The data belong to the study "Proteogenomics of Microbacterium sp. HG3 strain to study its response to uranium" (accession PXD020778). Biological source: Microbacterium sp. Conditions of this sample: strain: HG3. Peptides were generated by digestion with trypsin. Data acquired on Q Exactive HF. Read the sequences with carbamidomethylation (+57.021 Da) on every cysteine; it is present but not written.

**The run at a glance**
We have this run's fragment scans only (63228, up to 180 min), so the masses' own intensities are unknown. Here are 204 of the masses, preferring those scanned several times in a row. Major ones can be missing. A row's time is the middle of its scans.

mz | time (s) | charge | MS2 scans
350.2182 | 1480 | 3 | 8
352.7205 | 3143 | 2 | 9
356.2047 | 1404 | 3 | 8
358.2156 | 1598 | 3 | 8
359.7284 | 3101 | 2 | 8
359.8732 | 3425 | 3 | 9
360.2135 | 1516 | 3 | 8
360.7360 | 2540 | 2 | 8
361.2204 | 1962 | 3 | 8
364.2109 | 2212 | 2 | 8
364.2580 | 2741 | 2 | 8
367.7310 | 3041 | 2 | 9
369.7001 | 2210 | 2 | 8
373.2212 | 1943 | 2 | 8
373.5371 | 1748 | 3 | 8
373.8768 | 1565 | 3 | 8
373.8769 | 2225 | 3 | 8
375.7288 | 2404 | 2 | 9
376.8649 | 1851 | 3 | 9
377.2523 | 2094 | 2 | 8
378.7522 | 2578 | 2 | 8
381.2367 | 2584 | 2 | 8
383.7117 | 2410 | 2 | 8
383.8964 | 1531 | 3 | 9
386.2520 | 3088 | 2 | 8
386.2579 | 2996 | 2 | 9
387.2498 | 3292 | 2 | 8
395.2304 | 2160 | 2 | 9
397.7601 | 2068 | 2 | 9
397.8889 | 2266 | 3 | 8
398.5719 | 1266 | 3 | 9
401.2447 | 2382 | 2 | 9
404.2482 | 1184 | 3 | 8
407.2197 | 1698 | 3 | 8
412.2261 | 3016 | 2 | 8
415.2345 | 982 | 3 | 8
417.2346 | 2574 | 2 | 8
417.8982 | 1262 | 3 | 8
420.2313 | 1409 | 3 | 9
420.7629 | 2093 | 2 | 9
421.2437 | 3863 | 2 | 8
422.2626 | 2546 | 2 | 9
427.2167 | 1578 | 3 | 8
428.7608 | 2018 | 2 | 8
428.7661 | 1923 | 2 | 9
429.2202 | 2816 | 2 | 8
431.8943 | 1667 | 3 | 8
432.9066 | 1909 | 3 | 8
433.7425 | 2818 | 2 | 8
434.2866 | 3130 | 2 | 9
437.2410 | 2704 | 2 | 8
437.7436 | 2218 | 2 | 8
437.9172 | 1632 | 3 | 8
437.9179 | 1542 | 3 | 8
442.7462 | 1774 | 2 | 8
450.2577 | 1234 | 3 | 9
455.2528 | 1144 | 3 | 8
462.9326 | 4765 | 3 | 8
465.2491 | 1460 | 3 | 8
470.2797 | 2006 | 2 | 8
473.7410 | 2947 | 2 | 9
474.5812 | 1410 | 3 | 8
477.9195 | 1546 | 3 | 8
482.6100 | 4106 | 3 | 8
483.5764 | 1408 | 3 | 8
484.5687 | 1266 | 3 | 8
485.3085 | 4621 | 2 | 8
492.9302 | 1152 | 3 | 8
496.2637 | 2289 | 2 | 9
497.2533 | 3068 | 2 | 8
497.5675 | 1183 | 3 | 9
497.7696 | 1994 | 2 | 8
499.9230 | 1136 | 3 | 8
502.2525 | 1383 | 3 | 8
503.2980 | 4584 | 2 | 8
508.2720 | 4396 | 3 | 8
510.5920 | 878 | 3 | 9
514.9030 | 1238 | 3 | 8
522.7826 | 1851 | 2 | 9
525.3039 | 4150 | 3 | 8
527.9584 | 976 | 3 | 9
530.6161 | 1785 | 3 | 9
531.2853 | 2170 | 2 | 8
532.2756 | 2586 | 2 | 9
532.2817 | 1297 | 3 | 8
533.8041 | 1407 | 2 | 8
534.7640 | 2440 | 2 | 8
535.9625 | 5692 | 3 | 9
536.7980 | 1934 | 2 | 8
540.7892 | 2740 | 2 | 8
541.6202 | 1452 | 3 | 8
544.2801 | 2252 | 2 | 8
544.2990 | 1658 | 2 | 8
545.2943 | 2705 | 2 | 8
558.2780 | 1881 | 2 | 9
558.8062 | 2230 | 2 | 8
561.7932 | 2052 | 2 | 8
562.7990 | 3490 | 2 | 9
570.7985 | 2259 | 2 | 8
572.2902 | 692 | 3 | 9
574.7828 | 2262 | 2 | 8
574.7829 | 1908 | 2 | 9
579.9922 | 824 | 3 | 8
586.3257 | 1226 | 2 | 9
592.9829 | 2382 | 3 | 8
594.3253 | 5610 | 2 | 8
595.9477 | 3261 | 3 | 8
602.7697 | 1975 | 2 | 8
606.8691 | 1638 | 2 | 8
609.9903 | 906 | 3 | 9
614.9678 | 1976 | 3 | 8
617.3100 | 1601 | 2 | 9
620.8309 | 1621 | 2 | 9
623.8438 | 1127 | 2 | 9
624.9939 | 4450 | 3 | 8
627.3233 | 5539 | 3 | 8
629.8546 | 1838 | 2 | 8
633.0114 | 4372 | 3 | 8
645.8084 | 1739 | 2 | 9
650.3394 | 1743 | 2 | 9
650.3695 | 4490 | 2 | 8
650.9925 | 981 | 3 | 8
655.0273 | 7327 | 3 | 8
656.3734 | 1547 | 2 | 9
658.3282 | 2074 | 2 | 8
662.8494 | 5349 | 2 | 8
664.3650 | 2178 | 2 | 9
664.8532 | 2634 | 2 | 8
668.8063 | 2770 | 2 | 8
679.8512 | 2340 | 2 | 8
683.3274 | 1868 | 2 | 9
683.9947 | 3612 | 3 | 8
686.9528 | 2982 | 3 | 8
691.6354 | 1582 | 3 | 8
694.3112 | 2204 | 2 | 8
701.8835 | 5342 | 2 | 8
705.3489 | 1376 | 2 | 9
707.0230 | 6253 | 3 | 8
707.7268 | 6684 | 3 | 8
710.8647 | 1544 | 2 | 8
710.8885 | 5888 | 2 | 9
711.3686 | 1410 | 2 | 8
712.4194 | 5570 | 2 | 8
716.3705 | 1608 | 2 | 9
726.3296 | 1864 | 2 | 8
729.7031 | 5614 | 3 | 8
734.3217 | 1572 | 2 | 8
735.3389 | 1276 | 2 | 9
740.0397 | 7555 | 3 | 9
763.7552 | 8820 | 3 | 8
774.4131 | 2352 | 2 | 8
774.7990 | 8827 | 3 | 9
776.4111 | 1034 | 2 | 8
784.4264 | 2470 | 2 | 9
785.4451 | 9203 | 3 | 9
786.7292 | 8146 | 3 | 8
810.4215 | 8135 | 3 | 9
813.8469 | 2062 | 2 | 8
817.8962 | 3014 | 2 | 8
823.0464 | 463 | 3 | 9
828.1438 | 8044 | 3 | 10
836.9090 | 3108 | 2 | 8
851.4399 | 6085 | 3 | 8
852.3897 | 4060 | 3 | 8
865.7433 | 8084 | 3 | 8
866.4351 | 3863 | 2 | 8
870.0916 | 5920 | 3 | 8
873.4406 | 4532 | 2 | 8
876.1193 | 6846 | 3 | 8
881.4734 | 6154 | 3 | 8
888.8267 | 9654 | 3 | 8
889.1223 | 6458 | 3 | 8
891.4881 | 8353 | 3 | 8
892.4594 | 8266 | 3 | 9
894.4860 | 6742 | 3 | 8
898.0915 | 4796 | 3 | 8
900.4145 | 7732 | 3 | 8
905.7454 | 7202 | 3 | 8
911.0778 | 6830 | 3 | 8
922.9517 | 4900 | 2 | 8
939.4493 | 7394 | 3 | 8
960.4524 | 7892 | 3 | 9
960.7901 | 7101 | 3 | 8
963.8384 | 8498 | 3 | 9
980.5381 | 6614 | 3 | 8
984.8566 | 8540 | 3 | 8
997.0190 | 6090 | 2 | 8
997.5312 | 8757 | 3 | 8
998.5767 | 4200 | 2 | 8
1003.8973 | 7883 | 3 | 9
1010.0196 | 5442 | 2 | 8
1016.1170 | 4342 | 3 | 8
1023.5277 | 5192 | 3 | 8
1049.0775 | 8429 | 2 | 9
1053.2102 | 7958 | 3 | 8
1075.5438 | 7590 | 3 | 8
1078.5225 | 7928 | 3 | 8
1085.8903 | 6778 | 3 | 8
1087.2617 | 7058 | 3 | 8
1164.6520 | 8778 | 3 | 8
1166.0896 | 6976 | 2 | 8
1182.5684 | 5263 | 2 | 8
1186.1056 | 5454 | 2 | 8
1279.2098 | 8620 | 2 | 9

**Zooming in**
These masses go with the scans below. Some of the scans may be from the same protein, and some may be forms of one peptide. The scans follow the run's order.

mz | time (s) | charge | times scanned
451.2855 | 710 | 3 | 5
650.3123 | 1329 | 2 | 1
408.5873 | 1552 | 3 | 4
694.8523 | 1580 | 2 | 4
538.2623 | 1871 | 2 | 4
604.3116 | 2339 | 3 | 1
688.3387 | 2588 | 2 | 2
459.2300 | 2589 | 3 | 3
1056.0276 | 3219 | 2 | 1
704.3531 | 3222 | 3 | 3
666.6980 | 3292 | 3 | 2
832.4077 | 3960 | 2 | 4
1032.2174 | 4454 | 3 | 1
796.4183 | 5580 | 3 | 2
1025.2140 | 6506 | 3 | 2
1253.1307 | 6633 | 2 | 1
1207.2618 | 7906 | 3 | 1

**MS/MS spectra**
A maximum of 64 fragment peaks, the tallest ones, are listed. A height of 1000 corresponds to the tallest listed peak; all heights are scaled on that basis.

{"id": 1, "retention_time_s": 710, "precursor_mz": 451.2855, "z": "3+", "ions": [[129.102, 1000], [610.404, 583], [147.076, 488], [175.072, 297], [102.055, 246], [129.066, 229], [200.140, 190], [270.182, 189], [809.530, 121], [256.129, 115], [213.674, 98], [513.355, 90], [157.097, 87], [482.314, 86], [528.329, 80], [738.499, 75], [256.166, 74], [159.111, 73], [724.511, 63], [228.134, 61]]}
Assigned peaks: 513.355 y4, 610.404 y5 +P, 738.499 y6 +K, 809.530 y7 +A, 175.072 b2 +SS, 129.102 y1-18, 200.140 y3-17^2, 256.129 b3-18, 147.076 a2, 157.097 int VG, 256.166 int VGV, 270.182 int GVI
Matches: {"SSVGVIAKPPIRK": "90%"}
Protein: Dihydrolipoamide acetyltransferase component of pyruvate dehydrogenase complex (MLI01_03260, A0A4Y4B106, Microbacterium maritypicum)

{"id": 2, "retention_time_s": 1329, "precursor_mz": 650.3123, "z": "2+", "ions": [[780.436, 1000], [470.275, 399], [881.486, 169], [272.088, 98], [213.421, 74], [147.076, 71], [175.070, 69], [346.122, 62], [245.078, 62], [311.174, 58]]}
Assigned peaks: 470.275 y4, 780.436 y7 +PNV, 881.486 y8 +T, 175.070 b2 +SS, 272.088 b3-18, 147.076 a2, 245.078 int DE, 311.174 int PNV, 346.122 int DET
Matches: {"SSDETPNVPTPR": "90%"}
Protein: Thioredoxin-like fold domain-containing protein (MLI01_05460, A0A4Y4B1L0, Microbacterium maritypicum)

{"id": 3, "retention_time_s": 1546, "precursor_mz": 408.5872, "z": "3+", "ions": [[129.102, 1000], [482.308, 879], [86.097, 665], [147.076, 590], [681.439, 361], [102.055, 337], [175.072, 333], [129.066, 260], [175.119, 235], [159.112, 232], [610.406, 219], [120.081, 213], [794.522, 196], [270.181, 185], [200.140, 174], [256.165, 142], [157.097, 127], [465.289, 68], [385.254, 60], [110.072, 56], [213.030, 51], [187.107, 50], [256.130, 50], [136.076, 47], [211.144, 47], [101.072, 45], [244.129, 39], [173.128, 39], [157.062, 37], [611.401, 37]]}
Compared with scan 1, this peptide measures about 128.09 Da lighter. Shared peaks include scan 1's b2. Shifted by that mass: that scan's y4 to 385.254 (y3 here), y5 to 482.308 (y4 here), y6 to 610.406 (y5 here), y7 to 681.439 (y6 here).
Assigned peaks: 175.119 y1 +R, 385.254 y3 +PI, 482.308 y4 +P, 610.406 y5 +K, 681.439 y6 +A, 794.522 y7 +I, 175.072 b2 +SS, 157.062 b2-18, 256.130 b3-18, 147.076 a2, 129.102 int VG-28, 157.097 int VG, 159.112 int SV-28, 187.107 int SV, 200.140 int AK, 211.144 int PI, 244.129 int SVG, 256.165 int VGV, 270.181 int GVI, 86.097 immonium L/I
Matches: {"SSVGVIAKPPIR": "99%"}
Protein: Dihydrolipoamide acetyltransferase component of pyruvate dehydrogenase complex (MLI01_03260, A0A4Y4B106, Microbacterium maritypicum)

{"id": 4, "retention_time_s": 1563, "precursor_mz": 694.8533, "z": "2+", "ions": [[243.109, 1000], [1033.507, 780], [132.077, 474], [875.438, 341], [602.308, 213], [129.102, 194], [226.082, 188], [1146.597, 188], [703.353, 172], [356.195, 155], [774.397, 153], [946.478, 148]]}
Assigned peaks: 602.308 y5, 703.353 y6 +T, 774.397 y7 +A, 875.438 y8 +T, 946.478 y9 +A, 1033.507 y10 +S, 1146.597 y11 +I, 243.109 b2 +NQ, 356.195 b3 +I, 226.082 b2-17
Matches: {"NQISATATPGCIR": "99%"}

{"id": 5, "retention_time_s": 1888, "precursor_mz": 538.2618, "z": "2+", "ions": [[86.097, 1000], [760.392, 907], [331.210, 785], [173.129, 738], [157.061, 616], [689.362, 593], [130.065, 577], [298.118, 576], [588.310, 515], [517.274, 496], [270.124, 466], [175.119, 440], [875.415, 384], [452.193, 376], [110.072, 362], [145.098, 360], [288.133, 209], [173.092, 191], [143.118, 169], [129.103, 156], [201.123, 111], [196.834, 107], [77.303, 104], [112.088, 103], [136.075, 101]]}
Assigned peaks: 175.119 y1 +R, 331.210 y3 +GV, 517.274 y5 +AD, 588.310 y6 +A, 689.362 y7 +T, 760.392 y8 +A, 298.118 b2-18, 288.133 a2, 145.098 int AT-28, 173.092 int AT, 112.088 immonium R-17
Matches: {"EWATAADGVR": "99%"}

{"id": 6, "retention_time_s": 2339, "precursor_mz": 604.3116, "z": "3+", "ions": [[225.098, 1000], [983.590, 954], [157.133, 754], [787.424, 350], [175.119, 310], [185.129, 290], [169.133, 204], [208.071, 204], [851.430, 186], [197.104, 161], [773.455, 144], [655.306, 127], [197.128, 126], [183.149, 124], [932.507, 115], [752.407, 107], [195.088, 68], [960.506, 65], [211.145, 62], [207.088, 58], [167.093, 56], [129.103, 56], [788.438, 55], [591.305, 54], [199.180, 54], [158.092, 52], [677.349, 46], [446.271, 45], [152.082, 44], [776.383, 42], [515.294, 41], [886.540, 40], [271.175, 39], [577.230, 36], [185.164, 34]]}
Assigned peaks: 175.119 y1 +R, 655.306 y4 +WFM(+15.99), 851.430 y6 +PV, 185.129 b2 +AL, 752.407 b8, 960.506 b10 +HA, 158.092 y1-17, 591.305 y4-64, 787.424 y6-64, 157.133 a2, 932.507 a10
Matches: {"ALAGDRPAHAPVWFM(+15.99)R": "90%"}
Apparently also in the isolation window: SHPLLVDSLAR (2+), giving 225.098 b2, 446.271 y4, 773.455 y7, 886.540 y8, 983.590 y9

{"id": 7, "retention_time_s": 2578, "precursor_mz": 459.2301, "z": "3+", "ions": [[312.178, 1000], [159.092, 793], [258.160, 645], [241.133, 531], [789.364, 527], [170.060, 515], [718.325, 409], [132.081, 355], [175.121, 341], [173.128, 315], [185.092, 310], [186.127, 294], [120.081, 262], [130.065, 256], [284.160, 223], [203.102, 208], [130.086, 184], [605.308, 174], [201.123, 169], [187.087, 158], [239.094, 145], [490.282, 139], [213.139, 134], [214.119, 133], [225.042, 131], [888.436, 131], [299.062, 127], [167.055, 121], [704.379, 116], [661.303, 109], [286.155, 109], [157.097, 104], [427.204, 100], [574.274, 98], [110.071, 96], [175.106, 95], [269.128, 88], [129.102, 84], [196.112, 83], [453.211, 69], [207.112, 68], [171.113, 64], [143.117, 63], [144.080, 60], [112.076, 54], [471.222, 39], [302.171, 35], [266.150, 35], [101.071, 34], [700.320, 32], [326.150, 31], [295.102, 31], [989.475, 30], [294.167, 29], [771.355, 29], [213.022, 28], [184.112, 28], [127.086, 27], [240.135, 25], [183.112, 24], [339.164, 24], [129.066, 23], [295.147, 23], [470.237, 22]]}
Assigned peaks: 175.121 y1 +R, 312.178 y2 +H, 427.204 y3 +D, 574.274 y4 +F, 661.303 y5 +S, 718.325 y6 +G, 789.364 y7 +A, 888.436 y8 +V, 989.475 y9 +T, 286.155 b2 +WV, 294.167 y2-18, 295.147 y2-17, 700.320 y6-18, 771.355 y7-18, 470.237 b4-18, 258.160 a2, 101.071 int AG-28, 129.066 int AG, 143.117 int VA-28, 171.113 int VA, 173.128 int VT-28, 175.106 int TT-28, 183.112 int VT-18, 185.092 int TT-18, 201.123 int VT, 203.102 int TT, 284.160 int VTT-18, 302.171 int VTT, 110.071 immonium H, 120.081 immonium F, 159.092 immonium W
Matches: {"WVTTVAGSFDHR": "99%"}
Protein: Dihydrolipoamide acetyltransferase component of pyruvate dehydrogenase complex (MLI01_03260, A0A4Y4B106, Microbacterium maritypicum)

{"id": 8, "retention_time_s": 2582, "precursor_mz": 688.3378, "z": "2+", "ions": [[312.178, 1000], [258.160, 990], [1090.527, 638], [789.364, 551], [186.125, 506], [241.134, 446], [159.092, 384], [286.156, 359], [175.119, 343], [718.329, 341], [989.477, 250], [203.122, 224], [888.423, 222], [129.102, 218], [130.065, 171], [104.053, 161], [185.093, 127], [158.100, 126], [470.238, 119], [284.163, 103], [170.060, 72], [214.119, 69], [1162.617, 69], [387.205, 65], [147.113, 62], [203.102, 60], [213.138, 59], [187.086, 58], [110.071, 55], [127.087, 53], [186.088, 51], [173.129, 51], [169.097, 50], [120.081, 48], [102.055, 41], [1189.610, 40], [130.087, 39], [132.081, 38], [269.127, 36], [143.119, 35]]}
The same neutral mass as scan 7, at another charge and at about the same time. Recurring here: scan 7's b2, y1, y2, y6, y7, y8 and y9.
Assigned peaks: 175.119 y1 +R, 312.178 y2 +H, 718.329 y6, 789.364 y7 +A, 888.423 y8 +V, 989.477 y9 +T, 1090.527 y10 +T, 1189.610 y11 +V, 286.156 b2 +WV, 387.205 b3 +T, 470.238 b4-18, 258.160 a2, 185.093 int TT-18, 203.102 int TT, 110.071 immonium H, 120.081 immonium F, 159.092 immonium W
Matches: {"WVTTVAGSFDHR": "90%"}
Protein: Dihydrolipoamide acetyltransferase component of pyruvate dehydrogenase complex (MLI01_03260, A0A4Y4B106, Microbacterium maritypicum)

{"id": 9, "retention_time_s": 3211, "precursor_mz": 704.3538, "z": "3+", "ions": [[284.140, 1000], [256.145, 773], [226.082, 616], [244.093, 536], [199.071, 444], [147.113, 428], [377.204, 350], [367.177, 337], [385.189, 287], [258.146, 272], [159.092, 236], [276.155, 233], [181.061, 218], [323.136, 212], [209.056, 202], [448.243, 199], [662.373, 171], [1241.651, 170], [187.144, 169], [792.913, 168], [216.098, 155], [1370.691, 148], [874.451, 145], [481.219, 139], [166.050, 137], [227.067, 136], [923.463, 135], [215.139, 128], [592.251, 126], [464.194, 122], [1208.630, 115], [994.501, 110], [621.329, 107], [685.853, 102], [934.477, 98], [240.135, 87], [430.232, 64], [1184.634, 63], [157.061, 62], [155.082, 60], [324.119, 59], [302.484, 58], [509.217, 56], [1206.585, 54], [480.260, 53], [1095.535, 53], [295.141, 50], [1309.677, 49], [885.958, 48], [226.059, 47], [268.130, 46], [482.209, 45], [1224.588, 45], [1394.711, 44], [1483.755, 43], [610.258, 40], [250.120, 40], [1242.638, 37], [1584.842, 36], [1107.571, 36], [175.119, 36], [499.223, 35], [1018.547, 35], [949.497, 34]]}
Assigned peaks: 147.113 y1 +K, 276.155 y2 +E, 377.204 y3 +T, 448.243 y4 +A, 662.373 y6 +TI, 874.451 y8 +PD, 1184.634 y11 +PGR, 1241.651 y12 +G, 621.329 y12^2, 1370.691 y13 +E, 685.853 y13^2, 1483.755 y14 +I, 1584.842 y15 +T, 792.913 y15^2, 885.958 y16^2 +W, 934.477 y17^2 +P, 244.093 b2 +EN, 258.146 y2-18, 430.232 y4-18, 226.082 b2-18, 227.067 b2-17, 323.136 b3-18, 324.119 b3-17, 509.217 b4-18, 610.258 b5-18, 216.098 a2, 155.082 int GP, 187.144 int TI-28, 215.139 int TI, 256.145 int PW-28, 284.140 int PW, 367.177 int PWT-18, 385.189 int PWT, 159.092 immonium W
Matches: {"ENPWTIEGPGRPDTIATEK": "99%"}

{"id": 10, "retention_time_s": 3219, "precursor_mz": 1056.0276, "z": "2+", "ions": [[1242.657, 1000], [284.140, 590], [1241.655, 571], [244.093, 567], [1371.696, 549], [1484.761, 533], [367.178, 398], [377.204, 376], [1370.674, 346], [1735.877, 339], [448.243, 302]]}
Same neutral mass as scan 9, in a different charge state and at about the same time. Recurring here: that scan's b2, y3, y4, y12 and y13.
Assigned peaks: 377.204 y3 +TEK, 448.243 y4 +A, 1241.655 y12, 1370.674 y13 +E, 244.093 b2 +EN
Matches: {"ENPWTIEGPGRPDTIATEK": "90%"}

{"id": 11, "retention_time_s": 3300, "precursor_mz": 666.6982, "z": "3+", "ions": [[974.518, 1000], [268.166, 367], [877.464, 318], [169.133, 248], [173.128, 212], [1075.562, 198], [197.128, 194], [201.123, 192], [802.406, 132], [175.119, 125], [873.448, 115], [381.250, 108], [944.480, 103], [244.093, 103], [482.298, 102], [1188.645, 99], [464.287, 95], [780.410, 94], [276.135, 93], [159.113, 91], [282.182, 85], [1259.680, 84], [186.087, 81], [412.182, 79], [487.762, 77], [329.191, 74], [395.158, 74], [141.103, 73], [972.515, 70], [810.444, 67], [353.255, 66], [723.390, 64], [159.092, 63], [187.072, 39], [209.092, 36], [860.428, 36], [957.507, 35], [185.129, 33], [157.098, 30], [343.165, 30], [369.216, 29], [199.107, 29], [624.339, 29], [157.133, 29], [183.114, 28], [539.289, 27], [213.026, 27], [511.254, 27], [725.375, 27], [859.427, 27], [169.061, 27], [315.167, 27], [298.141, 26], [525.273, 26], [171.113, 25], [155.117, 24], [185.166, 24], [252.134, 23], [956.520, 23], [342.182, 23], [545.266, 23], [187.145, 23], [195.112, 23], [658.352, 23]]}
Assigned peaks: 175.119 y1 +R, 723.390 y7, 780.410 y8 +G, 877.464 y9 +P, 974.518 y10 +P, 487.762 y10^2, 1075.562 y11 +T, 1188.645 y12 +L, 1259.680 y13 +A, 201.123 b2 +LS, 183.114 b2-18, 282.182 b3-18, 525.273 b6-18, 173.128 a2, 157.098 int VG, 157.133 int AL-28, 169.061 int GE-18, 169.133 int PV-28, 171.113 int VA, 185.129 int AL, 187.072 int GE, 195.112 int PP, 197.128 int PV, 199.107 int TP, 244.093 int GGE, 252.134 int PPG, 268.166 int PVA, 381.250 int PVAL, 482.298 int PVALT
Matches: {"LSVGGEPVALTPPGPSHGGLR": "80%", "LSIGGDPVALTPPGPSHGGLR": "10%"}
The fragments do not clearly separate these candidates.
Apparently also in the isolation window: GAFLAAGSLSEPGR (2+), giving 276.135 b3, 329.191 y3, 545.266 y5, 658.352 y6, 802.406 y8, 873.448 y9, 944.480 y10

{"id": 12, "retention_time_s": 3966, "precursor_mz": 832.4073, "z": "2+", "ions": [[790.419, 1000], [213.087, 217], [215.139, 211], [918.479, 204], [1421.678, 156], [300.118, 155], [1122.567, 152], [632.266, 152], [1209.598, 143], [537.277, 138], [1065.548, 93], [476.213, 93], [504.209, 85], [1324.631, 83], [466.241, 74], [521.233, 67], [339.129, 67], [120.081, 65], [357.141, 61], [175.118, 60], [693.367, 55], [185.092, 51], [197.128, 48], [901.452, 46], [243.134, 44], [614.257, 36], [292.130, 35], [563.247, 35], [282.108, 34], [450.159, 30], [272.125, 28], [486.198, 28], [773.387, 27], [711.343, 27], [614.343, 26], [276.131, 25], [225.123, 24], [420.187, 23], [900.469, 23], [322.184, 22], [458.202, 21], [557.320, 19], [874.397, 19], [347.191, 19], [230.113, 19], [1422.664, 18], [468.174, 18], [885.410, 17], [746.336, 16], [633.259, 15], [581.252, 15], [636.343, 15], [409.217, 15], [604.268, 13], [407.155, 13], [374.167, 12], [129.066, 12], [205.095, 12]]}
Assigned peaks: 175.118 y1 +R, 322.184 y2 +F, 409.217 y3 +S, 466.241 y4 +G, 537.277 y5 +A, 636.343 y6 +V, 693.367 y7 +G, 790.419 y8 +P, 918.479 y9 +Q, 1065.548 y10 +F, 1122.567 y11 +G, 1209.598 y12 +S, 1324.631 y13 +D, 1421.678 y14 +P, 711.343 y14^2, 243.134 b2 +EL, 746.336 b7, 874.397 b8 +Q, 773.387 y8-17, 900.469 y9-18, 901.452 y9-17, 225.123 b2-18, 581.252 b6-18, 215.139 a2, 129.066 int AG, 185.092 int PD-28, 205.095 int GF, 213.087 int PD, 276.131 int FQ, 282.108 int PDS-18, 292.130 int SGF, 300.118 int PDS, 357.141 int PDSG, 407.155 int DSGF, 420.187 int SGFQ, 504.209 int PDSGF, 632.266 int PDSGFQ, 120.081 immonium F
Matches: {"ELPDSGFQPGVAGSFR": "99%"}

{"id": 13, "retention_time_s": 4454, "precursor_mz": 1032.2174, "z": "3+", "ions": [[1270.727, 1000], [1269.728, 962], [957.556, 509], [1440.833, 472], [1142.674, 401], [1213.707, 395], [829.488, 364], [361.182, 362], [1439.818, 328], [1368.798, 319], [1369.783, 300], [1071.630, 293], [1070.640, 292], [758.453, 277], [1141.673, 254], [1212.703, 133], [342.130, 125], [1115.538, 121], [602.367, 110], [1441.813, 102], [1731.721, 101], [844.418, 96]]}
Assigned peaks: -
Matches: none found

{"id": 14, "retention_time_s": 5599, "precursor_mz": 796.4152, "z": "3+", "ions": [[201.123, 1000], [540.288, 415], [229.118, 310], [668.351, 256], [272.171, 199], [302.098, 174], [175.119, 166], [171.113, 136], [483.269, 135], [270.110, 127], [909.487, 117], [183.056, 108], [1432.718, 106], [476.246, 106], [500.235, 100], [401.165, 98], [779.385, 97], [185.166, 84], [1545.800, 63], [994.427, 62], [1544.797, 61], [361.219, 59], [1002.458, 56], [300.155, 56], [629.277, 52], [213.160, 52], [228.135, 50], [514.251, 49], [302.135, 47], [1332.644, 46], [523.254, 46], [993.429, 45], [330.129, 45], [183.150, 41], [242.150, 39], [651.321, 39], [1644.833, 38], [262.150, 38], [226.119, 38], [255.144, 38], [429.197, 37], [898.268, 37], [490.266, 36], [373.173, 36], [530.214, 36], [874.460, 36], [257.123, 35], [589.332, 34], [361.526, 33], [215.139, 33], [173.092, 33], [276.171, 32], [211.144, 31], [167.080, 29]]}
Assigned peaks: -
Matches: no confident match

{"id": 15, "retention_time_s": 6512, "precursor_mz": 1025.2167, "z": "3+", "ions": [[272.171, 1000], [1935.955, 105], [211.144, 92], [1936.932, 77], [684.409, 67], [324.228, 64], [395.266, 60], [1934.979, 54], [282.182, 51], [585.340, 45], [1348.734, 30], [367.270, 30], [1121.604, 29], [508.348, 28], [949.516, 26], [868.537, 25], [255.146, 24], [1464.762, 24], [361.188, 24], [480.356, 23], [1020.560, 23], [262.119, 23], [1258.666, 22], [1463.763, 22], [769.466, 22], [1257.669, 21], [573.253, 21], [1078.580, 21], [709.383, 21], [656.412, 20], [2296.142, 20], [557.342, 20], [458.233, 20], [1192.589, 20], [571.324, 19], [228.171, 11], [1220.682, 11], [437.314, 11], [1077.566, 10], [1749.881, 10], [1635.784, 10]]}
Assigned peaks: 272.171 y2 +PR, 458.233 y4 +AD, 571.324 y5 +L, 949.516 y8 +QLH, 1020.560 y9 +A, 1121.604 y10 +T, 1220.682 y11 +V, 1348.734 y13 +GA, 1463.763 y14 +D, 282.182 b3 +LAP, 395.266 b4 +L, 508.348 b5 +L, 769.466 b8 +GGF, 868.537 b9 +V, 255.146 y2-17, 367.270 a4, 480.356 a5, 211.144 int PL, 262.119 int GGF, 324.228 int PLL, 361.188 int GGFV, 573.253 int PTGTTD, 585.340 int PLLGGF, 1464.762 y14 isotope
Matches: {"LAPLLGGFVPTGTTDAVDGAVTAQLHLADPR": "90%"}

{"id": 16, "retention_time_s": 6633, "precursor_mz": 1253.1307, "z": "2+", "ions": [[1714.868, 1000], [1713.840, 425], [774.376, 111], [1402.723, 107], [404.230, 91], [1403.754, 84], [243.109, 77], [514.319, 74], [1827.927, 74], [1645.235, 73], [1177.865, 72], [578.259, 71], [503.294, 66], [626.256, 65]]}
Assigned peaks: 404.230 y3 +AWK, 503.294 y4 +V, 1402.723 y13, 578.259 b5, 774.376 b7-18
Matches: {"STQNFTLPDVGEGLTEAEIVAWK": "60%"}
Protein: Dihydrolipoamide acetyltransferase component of pyruvate dehydrogenase complex (MLI01_03260, A0A4Y4B106, Microbacterium maritypicum), if the peptide is right

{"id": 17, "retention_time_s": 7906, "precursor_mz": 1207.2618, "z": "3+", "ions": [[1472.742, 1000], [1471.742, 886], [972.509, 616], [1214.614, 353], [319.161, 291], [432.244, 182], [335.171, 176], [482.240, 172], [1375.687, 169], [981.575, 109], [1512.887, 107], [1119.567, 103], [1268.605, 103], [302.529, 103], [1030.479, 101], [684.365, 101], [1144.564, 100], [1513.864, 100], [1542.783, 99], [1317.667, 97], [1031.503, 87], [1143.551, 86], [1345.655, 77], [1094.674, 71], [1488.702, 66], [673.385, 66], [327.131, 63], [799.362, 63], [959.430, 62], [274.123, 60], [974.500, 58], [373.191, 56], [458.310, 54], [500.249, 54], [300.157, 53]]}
Assigned peaks: 319.161 y3 +DGK, 432.244 y4 +L, 673.385 y6 +QI, 972.509 y9 +PSD, 1119.567 y10 +F, 1317.667 y12 +PT, 1471.742 y14 +PG, 1542.783 y15 +A, 1030.479 b9, 1143.551 b10 +L, 1214.614 b11 +A, 1345.655 b12 +M, 274.123 int AMA, 500.249 int PGPTF, 1144.564 b10 isotope, 1472.742 y14 isotope
Matches: {"APQFTEDQILAMAAFVQSEAPGPTFPSDQILDGK": "90%"}

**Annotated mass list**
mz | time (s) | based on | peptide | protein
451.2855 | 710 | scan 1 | SSVGVIAKPPIRK | Dihydrolipoamide acetyltransferase component of pyruvate dehydrogenase complex (A0A4Y4B106)
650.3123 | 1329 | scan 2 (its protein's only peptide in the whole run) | SSDETPNVPTPR | Thioredoxin-like fold domain-containing protein (A0A4Y4B1L0) (rests on one peptide)
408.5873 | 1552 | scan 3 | SSVGVIAKPPIR | Dihydrolipoamide acetyltransferase component of pyruvate dehydrogenase complex (A0A4Y4B106)
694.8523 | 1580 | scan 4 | NQISATATPGCIR | -
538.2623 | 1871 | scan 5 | EWATAADGVR | -
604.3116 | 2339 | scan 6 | ALAGDRPAHAPVWFM(+15.99)R | -
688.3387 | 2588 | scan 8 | WVTTVAGSFDHR | Dihydrolipoamide acetyltransferase component of pyruvate dehydrogenase complex (A0A4Y4B106)
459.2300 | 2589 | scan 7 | WVTTVAGSFDHR | Dihydrolipoamide acetyltransferase component of pyruvate dehydrogenase complex (A0A4Y4B106)
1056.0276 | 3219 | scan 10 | ENPWTIEGPGRPDTIATEK | -
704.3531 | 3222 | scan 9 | ENPWTIEGPGRPDTIATEK | -
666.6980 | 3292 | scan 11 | LSVGGEPVALTPPGPSHGGLR (uncertain) | -
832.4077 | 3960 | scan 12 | ELPDSGFQPGVAGSFR | -
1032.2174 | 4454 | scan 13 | unlabelled | -
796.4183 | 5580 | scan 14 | unlabelled | -
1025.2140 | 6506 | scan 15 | LAPLLGGFVPTGTTDAVDGAVTAQLHLADPR | -
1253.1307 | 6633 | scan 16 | STQNFTLPDVGEGLTEAEIVAWK (uncertain) | Dihydrolipoamide acetyltransferase component of pyruvate dehydrogenase complex (A0A4Y4B106), if the peptide is right
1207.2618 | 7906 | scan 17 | APQFTEDQILAMAAFVQSEAPGPTFPSDQILDGK | -

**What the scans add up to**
- Scans 1, 3, 7 and 8: 3 peptides of Dihydrolipoamide acetyltransferase component of pyruvate dehydrogenase complex (MLI01_03260, A0A4Y4B106, Microbacterium maritypicum). These scans cover residues 127-139 and 411-422 of its 448 residues. Scan 16 may belong here too.